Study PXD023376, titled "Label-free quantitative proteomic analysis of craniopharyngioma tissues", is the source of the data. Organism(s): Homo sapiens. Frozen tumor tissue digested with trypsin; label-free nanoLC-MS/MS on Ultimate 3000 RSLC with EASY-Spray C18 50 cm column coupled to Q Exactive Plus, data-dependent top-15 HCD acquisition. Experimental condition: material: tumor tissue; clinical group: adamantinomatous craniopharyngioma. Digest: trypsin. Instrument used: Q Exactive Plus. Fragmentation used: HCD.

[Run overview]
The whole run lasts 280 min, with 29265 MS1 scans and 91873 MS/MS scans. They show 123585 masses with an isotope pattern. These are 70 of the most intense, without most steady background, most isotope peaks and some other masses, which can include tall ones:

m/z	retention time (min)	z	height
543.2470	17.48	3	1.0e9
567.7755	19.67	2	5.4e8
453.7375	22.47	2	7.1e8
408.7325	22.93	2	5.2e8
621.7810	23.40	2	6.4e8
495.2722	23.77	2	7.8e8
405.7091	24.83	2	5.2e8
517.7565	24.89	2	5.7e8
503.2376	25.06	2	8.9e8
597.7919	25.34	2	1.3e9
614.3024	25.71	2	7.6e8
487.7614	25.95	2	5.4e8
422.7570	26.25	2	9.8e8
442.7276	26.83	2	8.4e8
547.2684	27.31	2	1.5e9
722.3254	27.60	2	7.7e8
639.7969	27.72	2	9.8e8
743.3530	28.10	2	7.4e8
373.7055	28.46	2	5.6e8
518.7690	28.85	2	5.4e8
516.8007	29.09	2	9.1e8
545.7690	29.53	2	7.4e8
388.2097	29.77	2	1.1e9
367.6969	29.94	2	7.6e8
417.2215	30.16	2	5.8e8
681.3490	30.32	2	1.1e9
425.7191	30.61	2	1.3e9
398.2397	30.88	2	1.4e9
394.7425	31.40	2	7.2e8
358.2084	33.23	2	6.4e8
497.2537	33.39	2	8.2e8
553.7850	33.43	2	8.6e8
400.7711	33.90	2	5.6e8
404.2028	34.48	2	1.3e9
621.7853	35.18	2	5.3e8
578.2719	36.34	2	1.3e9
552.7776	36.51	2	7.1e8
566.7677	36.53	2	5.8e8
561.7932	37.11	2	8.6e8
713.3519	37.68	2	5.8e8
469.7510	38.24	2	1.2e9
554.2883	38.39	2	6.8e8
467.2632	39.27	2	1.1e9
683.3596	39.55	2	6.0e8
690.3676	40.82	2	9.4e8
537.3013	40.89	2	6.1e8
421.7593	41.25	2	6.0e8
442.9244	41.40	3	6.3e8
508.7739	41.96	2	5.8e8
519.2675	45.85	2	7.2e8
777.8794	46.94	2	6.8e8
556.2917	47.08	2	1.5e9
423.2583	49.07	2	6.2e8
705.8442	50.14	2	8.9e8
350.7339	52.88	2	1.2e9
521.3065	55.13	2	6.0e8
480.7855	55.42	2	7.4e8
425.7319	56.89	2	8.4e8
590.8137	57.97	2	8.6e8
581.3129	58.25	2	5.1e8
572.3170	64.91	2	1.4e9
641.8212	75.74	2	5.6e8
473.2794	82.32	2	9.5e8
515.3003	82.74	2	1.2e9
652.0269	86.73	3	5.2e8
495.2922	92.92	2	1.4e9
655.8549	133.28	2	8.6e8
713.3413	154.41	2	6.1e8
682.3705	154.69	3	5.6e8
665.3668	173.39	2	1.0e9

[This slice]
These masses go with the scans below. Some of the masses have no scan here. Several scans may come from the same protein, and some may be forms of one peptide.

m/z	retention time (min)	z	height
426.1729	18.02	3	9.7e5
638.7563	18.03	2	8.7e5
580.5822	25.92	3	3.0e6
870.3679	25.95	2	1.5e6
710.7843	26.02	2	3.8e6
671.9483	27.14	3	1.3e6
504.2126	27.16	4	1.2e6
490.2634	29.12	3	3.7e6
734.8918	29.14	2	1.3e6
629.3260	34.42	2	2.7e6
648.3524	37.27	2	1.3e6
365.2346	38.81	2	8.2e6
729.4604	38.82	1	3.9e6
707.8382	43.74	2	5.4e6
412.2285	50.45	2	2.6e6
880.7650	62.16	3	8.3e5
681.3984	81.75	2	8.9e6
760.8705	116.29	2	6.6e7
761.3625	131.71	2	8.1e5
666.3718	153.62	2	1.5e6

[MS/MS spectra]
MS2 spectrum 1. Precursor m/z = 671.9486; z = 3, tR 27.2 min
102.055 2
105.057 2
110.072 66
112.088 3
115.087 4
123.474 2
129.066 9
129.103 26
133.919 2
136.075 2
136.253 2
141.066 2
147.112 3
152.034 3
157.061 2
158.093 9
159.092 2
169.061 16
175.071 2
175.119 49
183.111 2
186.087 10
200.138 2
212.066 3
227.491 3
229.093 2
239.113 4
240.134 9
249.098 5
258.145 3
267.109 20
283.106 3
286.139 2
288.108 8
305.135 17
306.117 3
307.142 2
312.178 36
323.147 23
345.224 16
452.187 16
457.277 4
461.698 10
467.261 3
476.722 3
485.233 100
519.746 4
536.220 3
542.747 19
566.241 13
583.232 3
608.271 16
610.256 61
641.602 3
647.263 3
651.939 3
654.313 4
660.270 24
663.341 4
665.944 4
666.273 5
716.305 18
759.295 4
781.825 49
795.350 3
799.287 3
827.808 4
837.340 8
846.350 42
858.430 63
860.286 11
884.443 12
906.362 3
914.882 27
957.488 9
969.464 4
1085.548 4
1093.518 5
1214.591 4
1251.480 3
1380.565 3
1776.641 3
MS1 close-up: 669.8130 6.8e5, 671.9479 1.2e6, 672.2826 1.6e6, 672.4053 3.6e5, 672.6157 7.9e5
Suggested sequence: GQHEMSEMDGRWEEHR - confident
Source protein: Desmoglein-2 (DSG2, Q14126)
Ion assignments: 102.055: immonium E, 110.072: immonium H, 112.088: immonium R-NH3, 158.093: a2, 159.092: immonium W, 169.061: b2-NH3, 175.119: y1, 186.087: b2, 239.113: internal-HE-CO, 249.098: internal-HE-H2O, 267.109: internal-HE, 305.135: b3-H2O, 306.117: b3-NH3, 312.178: y2, 323.147: b3, 452.187: b4, 476.722: y7-NH3^2, 485.233: y7^2, 542.747: y8^2, 583.232: b5, 608.271: y9^2, 610.256: y14^3, 665.944: p-H2O^3, 666.273: p-NH3^3, 716.305: y11^2, 781.825: y12^2, 837.340: y13-H2O^2, 846.350: y13^2, 906.362: y14-NH3^2, 914.882: y14^2, 969.464: y7

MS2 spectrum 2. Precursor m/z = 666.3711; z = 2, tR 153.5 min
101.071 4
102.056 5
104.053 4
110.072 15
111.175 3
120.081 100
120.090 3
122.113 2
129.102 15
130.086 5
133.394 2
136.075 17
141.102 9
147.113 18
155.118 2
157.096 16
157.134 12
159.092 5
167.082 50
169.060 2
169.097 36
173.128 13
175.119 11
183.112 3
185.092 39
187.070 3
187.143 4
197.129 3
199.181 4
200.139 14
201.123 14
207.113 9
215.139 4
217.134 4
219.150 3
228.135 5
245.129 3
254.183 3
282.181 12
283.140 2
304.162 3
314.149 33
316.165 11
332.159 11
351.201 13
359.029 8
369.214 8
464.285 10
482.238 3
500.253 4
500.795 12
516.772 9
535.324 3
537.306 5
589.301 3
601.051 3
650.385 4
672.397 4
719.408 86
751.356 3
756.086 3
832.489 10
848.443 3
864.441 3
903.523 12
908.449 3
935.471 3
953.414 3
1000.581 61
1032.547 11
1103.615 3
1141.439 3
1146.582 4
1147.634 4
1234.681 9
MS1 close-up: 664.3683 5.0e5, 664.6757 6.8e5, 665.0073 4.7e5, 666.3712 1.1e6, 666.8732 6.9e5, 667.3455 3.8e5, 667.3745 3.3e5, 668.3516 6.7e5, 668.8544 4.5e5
Suggested sequence: PSFPAIPSALGFK - confident
Source protein: Calpain-2 catalytic subunit (CAPN2, P17655)
Ion assignments: 120.081: immonium F, 129.102: y1-H2O, 130.086: y1-NH3, 141.102: internal-PA-CO, 147.113: y1, 157.096: a2, 167.082: b2-H2O, 169.097: internal-PA, 185.092: b2, 217.134: internal-FP-CO, 245.129: internal-FP, 282.181: internal-PAI, 304.162: a3, 314.149: b3-H2O, 316.165: internal-FPA, 332.159: b3, 351.201: y3, 369.214: internal-AIPS, 464.285: y4, 482.238: b5-H2O, 500.253: b5, 500.795: y10^2, 535.324: y5, 537.306: internal-PAIPSA, 719.408: y7, 832.489: y8, 903.523: y9, 1000.581: y10, 1147.634: y11, 1234.681: y12

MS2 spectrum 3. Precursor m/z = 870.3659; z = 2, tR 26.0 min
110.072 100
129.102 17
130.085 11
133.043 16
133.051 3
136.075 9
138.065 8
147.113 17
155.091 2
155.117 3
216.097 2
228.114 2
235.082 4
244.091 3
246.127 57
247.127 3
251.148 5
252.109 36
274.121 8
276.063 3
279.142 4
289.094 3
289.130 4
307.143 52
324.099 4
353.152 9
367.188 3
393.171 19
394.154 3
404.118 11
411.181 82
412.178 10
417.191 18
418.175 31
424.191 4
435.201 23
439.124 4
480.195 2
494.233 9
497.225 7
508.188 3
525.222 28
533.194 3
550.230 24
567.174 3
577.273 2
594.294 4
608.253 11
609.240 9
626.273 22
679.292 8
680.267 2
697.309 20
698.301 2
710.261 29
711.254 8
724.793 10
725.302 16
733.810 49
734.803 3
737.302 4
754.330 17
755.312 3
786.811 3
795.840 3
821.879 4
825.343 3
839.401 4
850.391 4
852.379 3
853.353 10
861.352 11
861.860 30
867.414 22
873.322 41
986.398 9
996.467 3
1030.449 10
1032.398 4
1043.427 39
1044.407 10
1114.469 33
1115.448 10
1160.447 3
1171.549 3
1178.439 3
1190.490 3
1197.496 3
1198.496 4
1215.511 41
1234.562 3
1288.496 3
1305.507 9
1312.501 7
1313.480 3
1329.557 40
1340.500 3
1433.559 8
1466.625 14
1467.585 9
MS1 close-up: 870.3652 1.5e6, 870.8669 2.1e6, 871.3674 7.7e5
Suggested sequence: C[Carbamidomethyl]IHNTAGIYC[Carbamidomethyl]DQC[Carbamidomethyl]K - confident
Source protein: Laminin subunit gamma-2 (LAMC2, Q13753)
Ion assignments: 110.072: immonium H, 129.102: y1-H2O, 130.085: y1-NH3, 133.043: a1, 136.075: immonium Y, 147.113: y1, 216.097: internal-NT, 244.091: internal-DQ, 246.127: a2, 251.148: internal-IH, 252.109: internal-HN, 274.121: b2, 276.063: internal-C[Carbamidomethyl]D, 289.094: internal-QC[Carbamidomethyl], 289.130: y2-H2O, 307.143: y2, 324.099: internal-YC[Carbamidomethyl], 393.171: b3-H2O, 411.181: b3, 417.191: y3-H2O, 418.175: y3-NH3, 424.191: internal-HNTA, 435.201: y3, 497.225: a4, 525.222: b4, 550.230: y4, 608.253: y10^2, 609.240: b5-NH3, 626.273: b5, 679.292: b6-H2O, 697.309: b6, 710.261: y5, 725.302: y12-NH3^2, 733.810: y12^2, 737.302: b7-NH3, 754.330: b7, 850.391: b8-NH3, 861.860: p-NH3^2, 867.414: b8, 873.322: y6, 986.398: y7, 1043.427: y8, 1114.469: y9, 1197.496: y10-H2O, 1198.496: y10-NH3, 1215.511: y10, 1288.496: b11-NH3, 1329.557: y11, 1466.625: y12

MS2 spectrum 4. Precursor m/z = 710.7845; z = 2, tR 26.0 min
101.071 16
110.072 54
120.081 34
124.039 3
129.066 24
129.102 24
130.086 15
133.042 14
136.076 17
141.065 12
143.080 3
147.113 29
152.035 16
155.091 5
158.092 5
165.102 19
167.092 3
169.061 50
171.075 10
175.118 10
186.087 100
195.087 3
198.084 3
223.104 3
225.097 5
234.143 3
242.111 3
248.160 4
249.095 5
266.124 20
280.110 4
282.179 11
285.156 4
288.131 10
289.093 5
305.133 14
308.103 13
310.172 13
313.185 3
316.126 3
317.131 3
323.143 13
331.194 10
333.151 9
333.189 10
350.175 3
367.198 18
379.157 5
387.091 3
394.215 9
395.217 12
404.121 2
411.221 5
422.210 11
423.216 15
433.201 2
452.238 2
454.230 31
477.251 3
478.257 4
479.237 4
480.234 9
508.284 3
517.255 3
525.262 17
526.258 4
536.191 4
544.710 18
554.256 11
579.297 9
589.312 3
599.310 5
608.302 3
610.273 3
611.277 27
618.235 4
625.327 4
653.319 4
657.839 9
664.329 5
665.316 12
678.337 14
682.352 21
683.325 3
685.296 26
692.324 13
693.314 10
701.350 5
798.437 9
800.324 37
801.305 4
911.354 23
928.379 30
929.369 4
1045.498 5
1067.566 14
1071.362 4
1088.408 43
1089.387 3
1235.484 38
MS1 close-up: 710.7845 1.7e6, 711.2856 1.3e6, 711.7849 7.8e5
Suggested sequence: GQFC[Carbamidomethyl]QDC[Carbamidomethyl]ASGYK - confident
Source protein: Laminin subunit gamma-2 (LAMC2, Q13753)
Ion assignments: 101.071: immonium Q, 120.081: immonium F, 129.102: y1-H2O, 130.086: y1-NH3, 133.042: immonium C(cam), 136.076: immonium Y, 147.113: y1, 158.092: a2, 169.061: b2-NH3, 186.087: b2, 280.110: internal-FC[Carbamidomethyl]-CO, 289.093: internal-C[Carbamidomethyl]Q, 308.103: internal-FC[Carbamidomethyl], 310.172: y2, 316.126: b3-NH3, 333.151: b3, 350.175: y3-NH3, 367.198: y3, 404.121: internal-C[Carbamidomethyl]QD, 454.230: y4, 525.262: y5, 536.191: y9-NH3^2, 544.710: y9^2, 618.235: y10^2, 685.296: y6, 800.324: y7, 911.354: y8-NH3, 928.379: y8, 1088.408: y9, 1235.484: y10

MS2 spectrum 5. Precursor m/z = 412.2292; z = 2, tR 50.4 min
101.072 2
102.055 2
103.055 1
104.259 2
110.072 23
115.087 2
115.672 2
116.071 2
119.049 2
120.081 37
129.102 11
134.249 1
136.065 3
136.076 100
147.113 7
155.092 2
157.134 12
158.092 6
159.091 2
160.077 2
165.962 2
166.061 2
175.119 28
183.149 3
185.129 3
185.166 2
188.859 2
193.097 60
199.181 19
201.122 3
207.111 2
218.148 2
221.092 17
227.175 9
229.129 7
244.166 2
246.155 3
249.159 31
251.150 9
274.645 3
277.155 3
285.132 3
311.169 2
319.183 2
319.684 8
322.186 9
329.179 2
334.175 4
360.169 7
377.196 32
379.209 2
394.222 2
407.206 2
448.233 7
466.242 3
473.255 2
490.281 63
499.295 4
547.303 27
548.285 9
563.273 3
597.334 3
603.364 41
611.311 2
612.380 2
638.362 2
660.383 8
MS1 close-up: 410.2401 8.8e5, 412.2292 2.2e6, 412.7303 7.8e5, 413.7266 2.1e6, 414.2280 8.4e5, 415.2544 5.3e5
Suggested sequence: GYILMAR - confident
Source protein: Cathepsin K (CTSK, P43235)
Ion assignments: 136.076: immonium Y, 158.092: y1-NH3, 175.119: y1, 193.097: a2, 199.181: internal-IL-CO, 221.092: b2, 227.175: internal-IL, 229.129: y2-NH3, 246.155: y2, 249.159: internal-YI-CO, 277.155: internal-YI, 334.175: b3, 360.169: y3-NH3, 377.196: y3, 473.255: y4-NH3, 490.281: y4, 603.364: y5

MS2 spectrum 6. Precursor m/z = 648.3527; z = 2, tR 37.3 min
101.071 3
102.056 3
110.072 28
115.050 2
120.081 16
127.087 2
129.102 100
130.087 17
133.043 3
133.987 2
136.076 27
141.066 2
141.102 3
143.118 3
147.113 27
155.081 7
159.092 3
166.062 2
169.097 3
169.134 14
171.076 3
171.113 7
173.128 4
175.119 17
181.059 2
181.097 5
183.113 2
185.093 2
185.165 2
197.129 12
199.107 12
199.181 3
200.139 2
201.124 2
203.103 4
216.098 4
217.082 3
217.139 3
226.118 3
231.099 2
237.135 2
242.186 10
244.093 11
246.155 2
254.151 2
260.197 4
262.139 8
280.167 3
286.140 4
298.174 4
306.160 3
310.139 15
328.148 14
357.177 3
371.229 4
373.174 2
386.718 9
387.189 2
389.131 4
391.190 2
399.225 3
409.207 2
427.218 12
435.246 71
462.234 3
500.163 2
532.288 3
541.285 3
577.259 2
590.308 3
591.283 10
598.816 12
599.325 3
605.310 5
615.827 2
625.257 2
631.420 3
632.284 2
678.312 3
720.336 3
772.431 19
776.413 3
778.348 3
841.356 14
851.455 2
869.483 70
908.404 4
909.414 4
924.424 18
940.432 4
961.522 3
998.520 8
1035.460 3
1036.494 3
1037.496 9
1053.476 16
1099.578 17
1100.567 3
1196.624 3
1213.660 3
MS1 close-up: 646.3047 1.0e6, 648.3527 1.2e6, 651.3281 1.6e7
Suggested sequence: VPTEPPATSVAAR - confident
Source protein: Zinc finger protein 592 (ZNF592, Q92610)
Ion assignments: 102.056: immonium E, 169.134: a2, 175.119: y1, 197.129: b2, 246.155: y2, 280.167: b3-H2O, 298.174: b3, 310.139: internal-PTE-H2O, 328.148: internal-PTE, 357.177: internal-PATS, 386.718: y8^2, 399.225: a4, 409.207: b4-H2O, 427.218: b4, 435.246: y9^2, 541.285: y11-H2O^2, 590.308: y12-NH3^2, 598.816: y12^2, 772.431: y8, 869.483: y9, 998.520: y10, 1099.578: y11, 1196.624: y12

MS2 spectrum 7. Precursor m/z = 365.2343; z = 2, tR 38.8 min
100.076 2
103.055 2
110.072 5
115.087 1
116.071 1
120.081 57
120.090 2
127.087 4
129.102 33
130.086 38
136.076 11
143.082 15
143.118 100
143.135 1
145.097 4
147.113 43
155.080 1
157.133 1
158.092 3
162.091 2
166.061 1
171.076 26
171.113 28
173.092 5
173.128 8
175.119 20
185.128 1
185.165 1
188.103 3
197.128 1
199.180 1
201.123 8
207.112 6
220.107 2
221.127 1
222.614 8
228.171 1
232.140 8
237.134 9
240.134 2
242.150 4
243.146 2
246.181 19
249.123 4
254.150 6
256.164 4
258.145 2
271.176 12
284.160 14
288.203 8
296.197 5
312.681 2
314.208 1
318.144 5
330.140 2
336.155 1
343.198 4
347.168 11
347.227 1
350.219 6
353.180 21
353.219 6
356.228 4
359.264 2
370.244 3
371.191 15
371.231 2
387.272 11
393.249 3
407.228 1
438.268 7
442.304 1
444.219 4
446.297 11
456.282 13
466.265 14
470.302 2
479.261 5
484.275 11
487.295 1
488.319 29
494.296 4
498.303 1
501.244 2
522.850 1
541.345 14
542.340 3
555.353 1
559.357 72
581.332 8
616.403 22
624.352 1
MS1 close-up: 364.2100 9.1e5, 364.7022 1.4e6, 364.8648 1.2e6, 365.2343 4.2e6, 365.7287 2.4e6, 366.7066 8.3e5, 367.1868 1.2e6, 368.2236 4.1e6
Suggested sequence: GLATVIR - fairly confident
Source protein: Staphylococcal nuclease domain-containing protein 1 (SND1, Q7KZF4)
Ion assignments: 143.118: a2, 158.092: y1-NH3, 171.113: b2, 175.119: y1, 242.150: b3, 271.176: y2-NH3, 288.203: y2, 296.197: internal-TVI-H2O, 314.208: internal-TVI, 343.198: b4, 356.228: p-H2O^2, 370.244: y3-NH3, 387.272: y3, 488.319: y4, 541.345: y5-H2O, 555.353: b6, 559.357: y5

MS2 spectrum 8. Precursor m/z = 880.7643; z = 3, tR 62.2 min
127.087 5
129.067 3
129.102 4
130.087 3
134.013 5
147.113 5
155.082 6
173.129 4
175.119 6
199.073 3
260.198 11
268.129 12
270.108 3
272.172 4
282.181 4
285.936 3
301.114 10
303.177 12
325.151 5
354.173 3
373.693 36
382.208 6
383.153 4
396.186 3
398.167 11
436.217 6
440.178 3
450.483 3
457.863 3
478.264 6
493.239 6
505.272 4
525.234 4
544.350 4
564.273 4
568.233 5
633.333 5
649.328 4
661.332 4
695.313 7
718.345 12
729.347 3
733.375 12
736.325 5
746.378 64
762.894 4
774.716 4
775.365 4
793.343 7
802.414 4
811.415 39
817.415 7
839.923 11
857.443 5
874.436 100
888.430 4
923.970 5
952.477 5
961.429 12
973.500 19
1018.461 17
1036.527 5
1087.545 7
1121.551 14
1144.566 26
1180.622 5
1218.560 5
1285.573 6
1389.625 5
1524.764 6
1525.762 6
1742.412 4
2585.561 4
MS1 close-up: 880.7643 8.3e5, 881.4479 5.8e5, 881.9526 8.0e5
Suggested sequence: not identified

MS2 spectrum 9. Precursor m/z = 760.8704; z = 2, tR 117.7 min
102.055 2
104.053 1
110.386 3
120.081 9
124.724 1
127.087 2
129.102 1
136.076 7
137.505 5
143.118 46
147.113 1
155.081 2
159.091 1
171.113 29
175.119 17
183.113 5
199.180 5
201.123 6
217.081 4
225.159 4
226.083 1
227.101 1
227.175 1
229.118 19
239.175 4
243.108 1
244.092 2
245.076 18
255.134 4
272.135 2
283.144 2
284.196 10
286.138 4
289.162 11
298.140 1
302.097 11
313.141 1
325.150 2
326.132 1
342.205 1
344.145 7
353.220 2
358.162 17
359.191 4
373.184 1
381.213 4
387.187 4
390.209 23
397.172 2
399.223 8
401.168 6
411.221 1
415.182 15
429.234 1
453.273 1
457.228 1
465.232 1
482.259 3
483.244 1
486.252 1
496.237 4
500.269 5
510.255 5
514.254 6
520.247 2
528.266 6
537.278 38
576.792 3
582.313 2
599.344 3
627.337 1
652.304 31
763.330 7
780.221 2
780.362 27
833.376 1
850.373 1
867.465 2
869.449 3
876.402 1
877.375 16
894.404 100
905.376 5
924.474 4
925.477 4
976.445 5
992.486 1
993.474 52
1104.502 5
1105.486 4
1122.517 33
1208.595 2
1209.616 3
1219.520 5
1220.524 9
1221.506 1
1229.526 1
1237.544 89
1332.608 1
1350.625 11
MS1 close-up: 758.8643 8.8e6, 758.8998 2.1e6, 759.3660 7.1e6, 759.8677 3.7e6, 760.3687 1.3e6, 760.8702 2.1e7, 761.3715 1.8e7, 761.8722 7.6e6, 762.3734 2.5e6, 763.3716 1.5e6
Suggested sequence: GLIDEVNQDFTNR - confident
Source protein: Fibrinogen alpha chain (FGA, P02671)
Ion assignments: 102.055: immonium E, 120.081: immonium F, 143.118: a2, 171.113: b2, 175.119: y1, 199.180: internal-LI-CO, 201.123: internal-ID-CO, 217.081: internal-DE-CO, 227.175: internal-LI, 229.118: internal-ID, 243.108: internal-NQ, 244.092: internal-QD, 245.076: internal-DE, 272.135: y2-NH3, 284.196: b3, 289.162: y2, 326.132: internal-DEV-H2O, 344.145: internal-DEV, 358.162: internal-IDE, 373.184: y3-NH3, 381.213: b4-H2O, 390.209: y3, 399.223: b4, 457.228: internal-IDEV, 500.269: a5, 510.255: b5-H2O, 520.247: y4-NH3, 528.266: b5, 537.278: y4, 599.344: a6, 627.337: b6, 652.304: y5, 763.330: y6-NH3, 780.362: y6, 876.402: y7-H2O, 877.375: y7-NH3, 894.404: y7, 976.445: y8-NH3, 993.474: y8, 1104.502: y9-H2O, 1105.486: y9-NH3, 1122.517: y9, 1220.524: y10-NH3, 1237.544: y10, 1332.608: y11-H2O, 1350.625: y11

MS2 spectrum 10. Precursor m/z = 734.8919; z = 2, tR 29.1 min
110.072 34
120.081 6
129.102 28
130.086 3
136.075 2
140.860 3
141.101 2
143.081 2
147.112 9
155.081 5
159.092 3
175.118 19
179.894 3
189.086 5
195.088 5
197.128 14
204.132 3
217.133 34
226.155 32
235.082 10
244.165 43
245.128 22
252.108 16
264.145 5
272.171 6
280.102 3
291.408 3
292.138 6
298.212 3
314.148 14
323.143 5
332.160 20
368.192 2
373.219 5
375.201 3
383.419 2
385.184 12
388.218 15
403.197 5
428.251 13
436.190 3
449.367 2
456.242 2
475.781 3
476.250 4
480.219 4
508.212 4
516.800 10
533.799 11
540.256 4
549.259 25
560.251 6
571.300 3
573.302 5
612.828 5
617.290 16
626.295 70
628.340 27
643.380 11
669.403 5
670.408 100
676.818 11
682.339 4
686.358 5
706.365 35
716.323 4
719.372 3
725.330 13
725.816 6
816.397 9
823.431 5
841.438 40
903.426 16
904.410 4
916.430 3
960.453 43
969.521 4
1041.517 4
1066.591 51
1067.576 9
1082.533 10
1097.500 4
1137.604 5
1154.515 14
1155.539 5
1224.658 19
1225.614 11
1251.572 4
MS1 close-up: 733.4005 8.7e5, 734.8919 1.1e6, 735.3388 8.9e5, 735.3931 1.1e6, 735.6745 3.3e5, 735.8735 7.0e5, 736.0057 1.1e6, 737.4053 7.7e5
Suggested sequence: PFSAPKPQTSPSPK - confident
Source protein: Adenylyl cyclase-associated protein 1 (CAP1, Q01518)
Ion assignments: 120.081: immonium F, 129.102: y1-H2O, 130.086: y1-NH3, 147.112: y1, 217.133: a2, 226.155: y2-H2O, 244.165: y2, 245.128: b2, 314.148: b3-H2O, 332.160: b3, 375.201: a4, 385.184: b4-H2O, 403.197: b4, 428.251: y4, 533.799: y10^2, 612.828: y12^2, 628.340: b6, 686.358: y13^2, 823.431: y8-H2O, 841.438: y8, 969.521: y9, 1041.517: b10, 1066.591: y10, 1137.604: y11, 1224.658: y12, 1225.614: b12

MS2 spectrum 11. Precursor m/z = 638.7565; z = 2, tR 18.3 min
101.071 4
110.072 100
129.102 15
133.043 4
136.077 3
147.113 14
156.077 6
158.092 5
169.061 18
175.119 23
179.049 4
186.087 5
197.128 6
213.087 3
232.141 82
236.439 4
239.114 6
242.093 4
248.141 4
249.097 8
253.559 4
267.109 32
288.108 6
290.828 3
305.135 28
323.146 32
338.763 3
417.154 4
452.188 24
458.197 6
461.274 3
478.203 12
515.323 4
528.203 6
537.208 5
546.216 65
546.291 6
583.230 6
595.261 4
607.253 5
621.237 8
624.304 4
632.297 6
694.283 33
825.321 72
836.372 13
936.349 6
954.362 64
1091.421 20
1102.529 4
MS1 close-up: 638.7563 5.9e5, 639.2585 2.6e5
Against scan 1, the neutral mass is about 737.33 Da lighter. Recurring here: scan 1's b2, b3, b4, b5 and y1. Moved by the same mass, divided by the ion's charge: that scan's y7 to 232.141 (y2 here), y14^2 to 546.216 (y9^2 here).
Suggested sequence: GQHEMSEMDGR - confident
Source protein: Desmoglein-2 (DSG2, Q14126)
Ion assignments: 101.071: immonium Q, 110.072: immonium H, 158.092: a2, 169.061: b2-NH3, 175.119: y1, 186.087: b2, 232.141: y2, 239.114: internal-HE-CO, 249.097: internal-HE-H2O, 267.109: internal-HE, 305.135: b3-H2O, 323.146: b3, 452.188: b4, 478.203: y4, 537.208: y9-H2O^2, 546.216: y9^2, 583.230: b5, 607.253: y5, 694.283: y6, 825.321: y7, 936.349: y8-H2O, 954.362: y8, 1091.421: y9

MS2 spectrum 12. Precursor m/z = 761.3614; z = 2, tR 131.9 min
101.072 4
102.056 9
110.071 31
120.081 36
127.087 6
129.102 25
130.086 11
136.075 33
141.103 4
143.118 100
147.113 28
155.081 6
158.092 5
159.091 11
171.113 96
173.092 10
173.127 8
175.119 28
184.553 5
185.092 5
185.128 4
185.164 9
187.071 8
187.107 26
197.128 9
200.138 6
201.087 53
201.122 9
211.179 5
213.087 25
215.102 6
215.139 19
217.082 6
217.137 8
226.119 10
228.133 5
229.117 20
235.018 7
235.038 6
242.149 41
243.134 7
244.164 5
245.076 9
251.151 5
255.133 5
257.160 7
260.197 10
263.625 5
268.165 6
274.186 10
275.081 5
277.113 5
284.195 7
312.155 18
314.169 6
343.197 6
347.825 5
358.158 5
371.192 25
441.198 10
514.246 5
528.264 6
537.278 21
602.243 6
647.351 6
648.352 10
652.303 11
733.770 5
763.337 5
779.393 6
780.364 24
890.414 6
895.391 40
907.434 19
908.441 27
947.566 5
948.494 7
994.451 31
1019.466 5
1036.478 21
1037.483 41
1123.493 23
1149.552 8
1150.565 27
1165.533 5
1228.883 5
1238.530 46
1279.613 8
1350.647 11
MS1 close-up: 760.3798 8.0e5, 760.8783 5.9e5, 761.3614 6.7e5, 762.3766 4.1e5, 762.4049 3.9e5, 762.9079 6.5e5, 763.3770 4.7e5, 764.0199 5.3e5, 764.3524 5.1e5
Compared with scan 9, the neutral mass is about 0.98 Da heavier. Shared peaks include scan 9's b2, b3, b5, y1, y4, y5 and y6. Moved by the same mass: that scan's y7 to 895.391, y8 to 994.451, y9 to 1123.493, y10 to 1238.530.
Suggested sequence: GLIDEVN[Deamidated]QDFTNR - confident
Source protein: Fibrinogen alpha chain (FGA, P02671)
Ion assignments: 101.072: immonium Q, 102.056: immonium E, 120.081: immonium F, 143.118: a2, 158.092: y1-NH3, 171.113: b2, 175.119: y1, 284.195: b3, 358.158: internal-IDE, 528.264: b5, 537.278: y4, 652.303: y5, 763.337: y6-NH3, 780.364: y6, 895.391: y7, 994.451: y8, 1123.493: y9, 1238.530: y10

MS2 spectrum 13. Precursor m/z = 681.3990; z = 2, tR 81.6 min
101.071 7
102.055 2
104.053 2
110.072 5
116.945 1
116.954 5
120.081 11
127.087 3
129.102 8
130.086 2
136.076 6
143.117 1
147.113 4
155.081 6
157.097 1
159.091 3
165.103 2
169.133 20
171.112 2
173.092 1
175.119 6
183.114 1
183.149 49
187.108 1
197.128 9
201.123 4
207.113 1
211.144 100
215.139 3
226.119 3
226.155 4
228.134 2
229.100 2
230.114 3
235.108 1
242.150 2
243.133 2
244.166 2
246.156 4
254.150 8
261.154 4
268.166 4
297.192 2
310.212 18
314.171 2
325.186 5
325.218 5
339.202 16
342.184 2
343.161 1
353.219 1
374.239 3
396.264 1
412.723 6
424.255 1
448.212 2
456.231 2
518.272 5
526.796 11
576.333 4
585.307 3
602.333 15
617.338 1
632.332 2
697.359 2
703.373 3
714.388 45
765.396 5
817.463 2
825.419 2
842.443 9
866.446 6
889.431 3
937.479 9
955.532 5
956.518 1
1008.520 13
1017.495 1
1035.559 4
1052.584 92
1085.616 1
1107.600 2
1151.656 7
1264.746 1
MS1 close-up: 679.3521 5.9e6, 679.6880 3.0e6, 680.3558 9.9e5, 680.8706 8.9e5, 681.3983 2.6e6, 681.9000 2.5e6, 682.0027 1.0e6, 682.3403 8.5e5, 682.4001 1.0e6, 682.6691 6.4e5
Suggested sequence: PLVPLQPVTQNR - confident
Source protein: Plakophilin-2 (PKP2, Q99959)
Ion assignments: 101.071: immonium Q, 169.133: internal-VP-CO, 175.119: y1, 183.114: internal-VT-H2O, 183.149: a2, 197.128: internal-VP, 201.123: internal-VT, 211.144: b2, 226.119: internal-QP, 230.114: internal-TQ, 242.150: internal-LQ, 310.212: b3, 325.186: internal-QPV, 339.202: internal-PLQ, 412.723: y7-H2O^2, 518.272: y4, 526.796: y9^2, 576.333: y10^2, 617.338: y5, 697.359: y6-NH3, 714.388: y6, 825.419: y7-NH3, 842.443: y7, 955.532: y8, 1035.559: y9-NH3, 1052.584: y9, 1151.656: y10, 1264.746: y11

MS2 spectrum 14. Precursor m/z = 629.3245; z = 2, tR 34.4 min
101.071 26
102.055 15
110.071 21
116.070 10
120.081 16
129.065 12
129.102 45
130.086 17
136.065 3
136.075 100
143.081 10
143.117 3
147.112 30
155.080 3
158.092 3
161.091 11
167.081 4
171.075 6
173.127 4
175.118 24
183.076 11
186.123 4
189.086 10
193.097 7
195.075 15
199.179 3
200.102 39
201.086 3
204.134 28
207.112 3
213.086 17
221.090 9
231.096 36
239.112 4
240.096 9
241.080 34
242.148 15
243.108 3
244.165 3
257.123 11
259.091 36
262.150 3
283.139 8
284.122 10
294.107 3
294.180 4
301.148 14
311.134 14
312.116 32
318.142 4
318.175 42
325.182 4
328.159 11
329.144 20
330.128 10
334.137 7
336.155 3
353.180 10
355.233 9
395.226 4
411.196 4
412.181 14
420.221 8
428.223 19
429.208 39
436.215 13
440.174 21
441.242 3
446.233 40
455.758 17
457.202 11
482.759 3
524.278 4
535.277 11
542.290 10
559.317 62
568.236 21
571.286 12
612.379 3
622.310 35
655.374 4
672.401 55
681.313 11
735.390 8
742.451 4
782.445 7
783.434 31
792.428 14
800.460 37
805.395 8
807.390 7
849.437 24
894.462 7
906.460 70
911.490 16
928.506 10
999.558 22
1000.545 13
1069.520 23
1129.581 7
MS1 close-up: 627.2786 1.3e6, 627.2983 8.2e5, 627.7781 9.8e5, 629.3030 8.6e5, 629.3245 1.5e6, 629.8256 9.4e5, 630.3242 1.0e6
Suggested sequence: EEAQQLLQNGK - confident
Source protein: Laminin subunit gamma-2 (LAMC2, Q13753)
Ion assignments: 101.071: immonium Q, 102.055: a1, 129.102: y1-H2O, 130.086: y1-NH3, 147.112: y1, 183.076: internal-EA-H2O, 186.123: y2-H2O, 200.102: internal-AQ, 201.086: internal-EA, 204.134: y2, 231.096: a2, 241.080: b2-H2O, 242.148: internal-QL, 243.108: internal-QN, 257.123: internal-QQ, 259.091: b2, 301.148: y3-NH3, 311.134: internal-EAQ-H2O, 312.116: b3-H2O, 318.175: y3, 328.159: internal-AQQ, 329.144: internal-EAQ, 330.128: b3, 355.233: internal-QLL, 428.223: y4-H2O, 429.208: y4-NH3, 440.174: b4-H2O, 441.242: internal-AQQL, 446.233: y4, 457.202: internal-EAQQ, 542.290: y5-NH3, 559.317: y5, 568.236: b5-H2O, 655.374: y6-NH3, 672.401: y6, 681.313: b6-H2O, 783.434: y7-NH3, 800.460: y7, 911.490: y8-NH3, 999.558: y9

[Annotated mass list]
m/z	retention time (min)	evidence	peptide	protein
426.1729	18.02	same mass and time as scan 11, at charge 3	GQHEMSEMDGR	DSG2
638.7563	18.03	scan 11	GQHEMSEMDGR	DSG2
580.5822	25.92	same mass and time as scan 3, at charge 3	C[Carbamidomethyl]IHNTAGIYC[Carbamidomethyl]DQC[Carbamidomethyl]K	LAMC2
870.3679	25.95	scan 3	C[Carbamidomethyl]IHNTAGIYC[Carbamidomethyl]DQC[Carbamidomethyl]K	LAMC2
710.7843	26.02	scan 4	GQFC[Carbamidomethyl]QDC[Carbamidomethyl]ASGYK	LAMC2
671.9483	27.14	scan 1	GQHEMSEMDGRWEEHR	DSG2
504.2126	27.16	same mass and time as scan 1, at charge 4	GQHEMSEMDGRWEEHR	DSG2
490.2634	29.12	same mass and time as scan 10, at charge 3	PFSAPKPQTSPSPK	CAP1
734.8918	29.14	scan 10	PFSAPKPQTSPSPK	CAP1
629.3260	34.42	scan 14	EEAQQLLQNGK	LAMC2
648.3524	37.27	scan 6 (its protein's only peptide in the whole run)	VPTEPPATSVAAR	ZNF592 (rests on one peptide)
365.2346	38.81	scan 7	GLATVIR	SND1
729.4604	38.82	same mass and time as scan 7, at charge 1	GLATVIR	SND1
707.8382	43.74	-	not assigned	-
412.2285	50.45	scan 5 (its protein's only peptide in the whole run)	GYILMAR	CTSK (rests on one peptide)
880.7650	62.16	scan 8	not assigned	-
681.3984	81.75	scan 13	PLVPLQPVTQNR	PKP2
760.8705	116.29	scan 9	GLIDEVNQDFTNR	FGA
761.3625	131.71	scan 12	GLIDEVN[Deamidated]QDFTNR	FGA
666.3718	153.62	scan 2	PSFPAIPSALGFK	CAPN2

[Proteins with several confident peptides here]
- Scans 1 and 11: 2 peptides of Desmoglein-2 (DSG2, Q14126). These scans cover residues 707-722 of its 1118 residues.
- Scans 3, 4 and 14: 3 peptides of Laminin subunit gamma-2 (LAMC2, Q13753). These scans cover residues 390-401, 541-554 and 904-914 of its 1193 residues.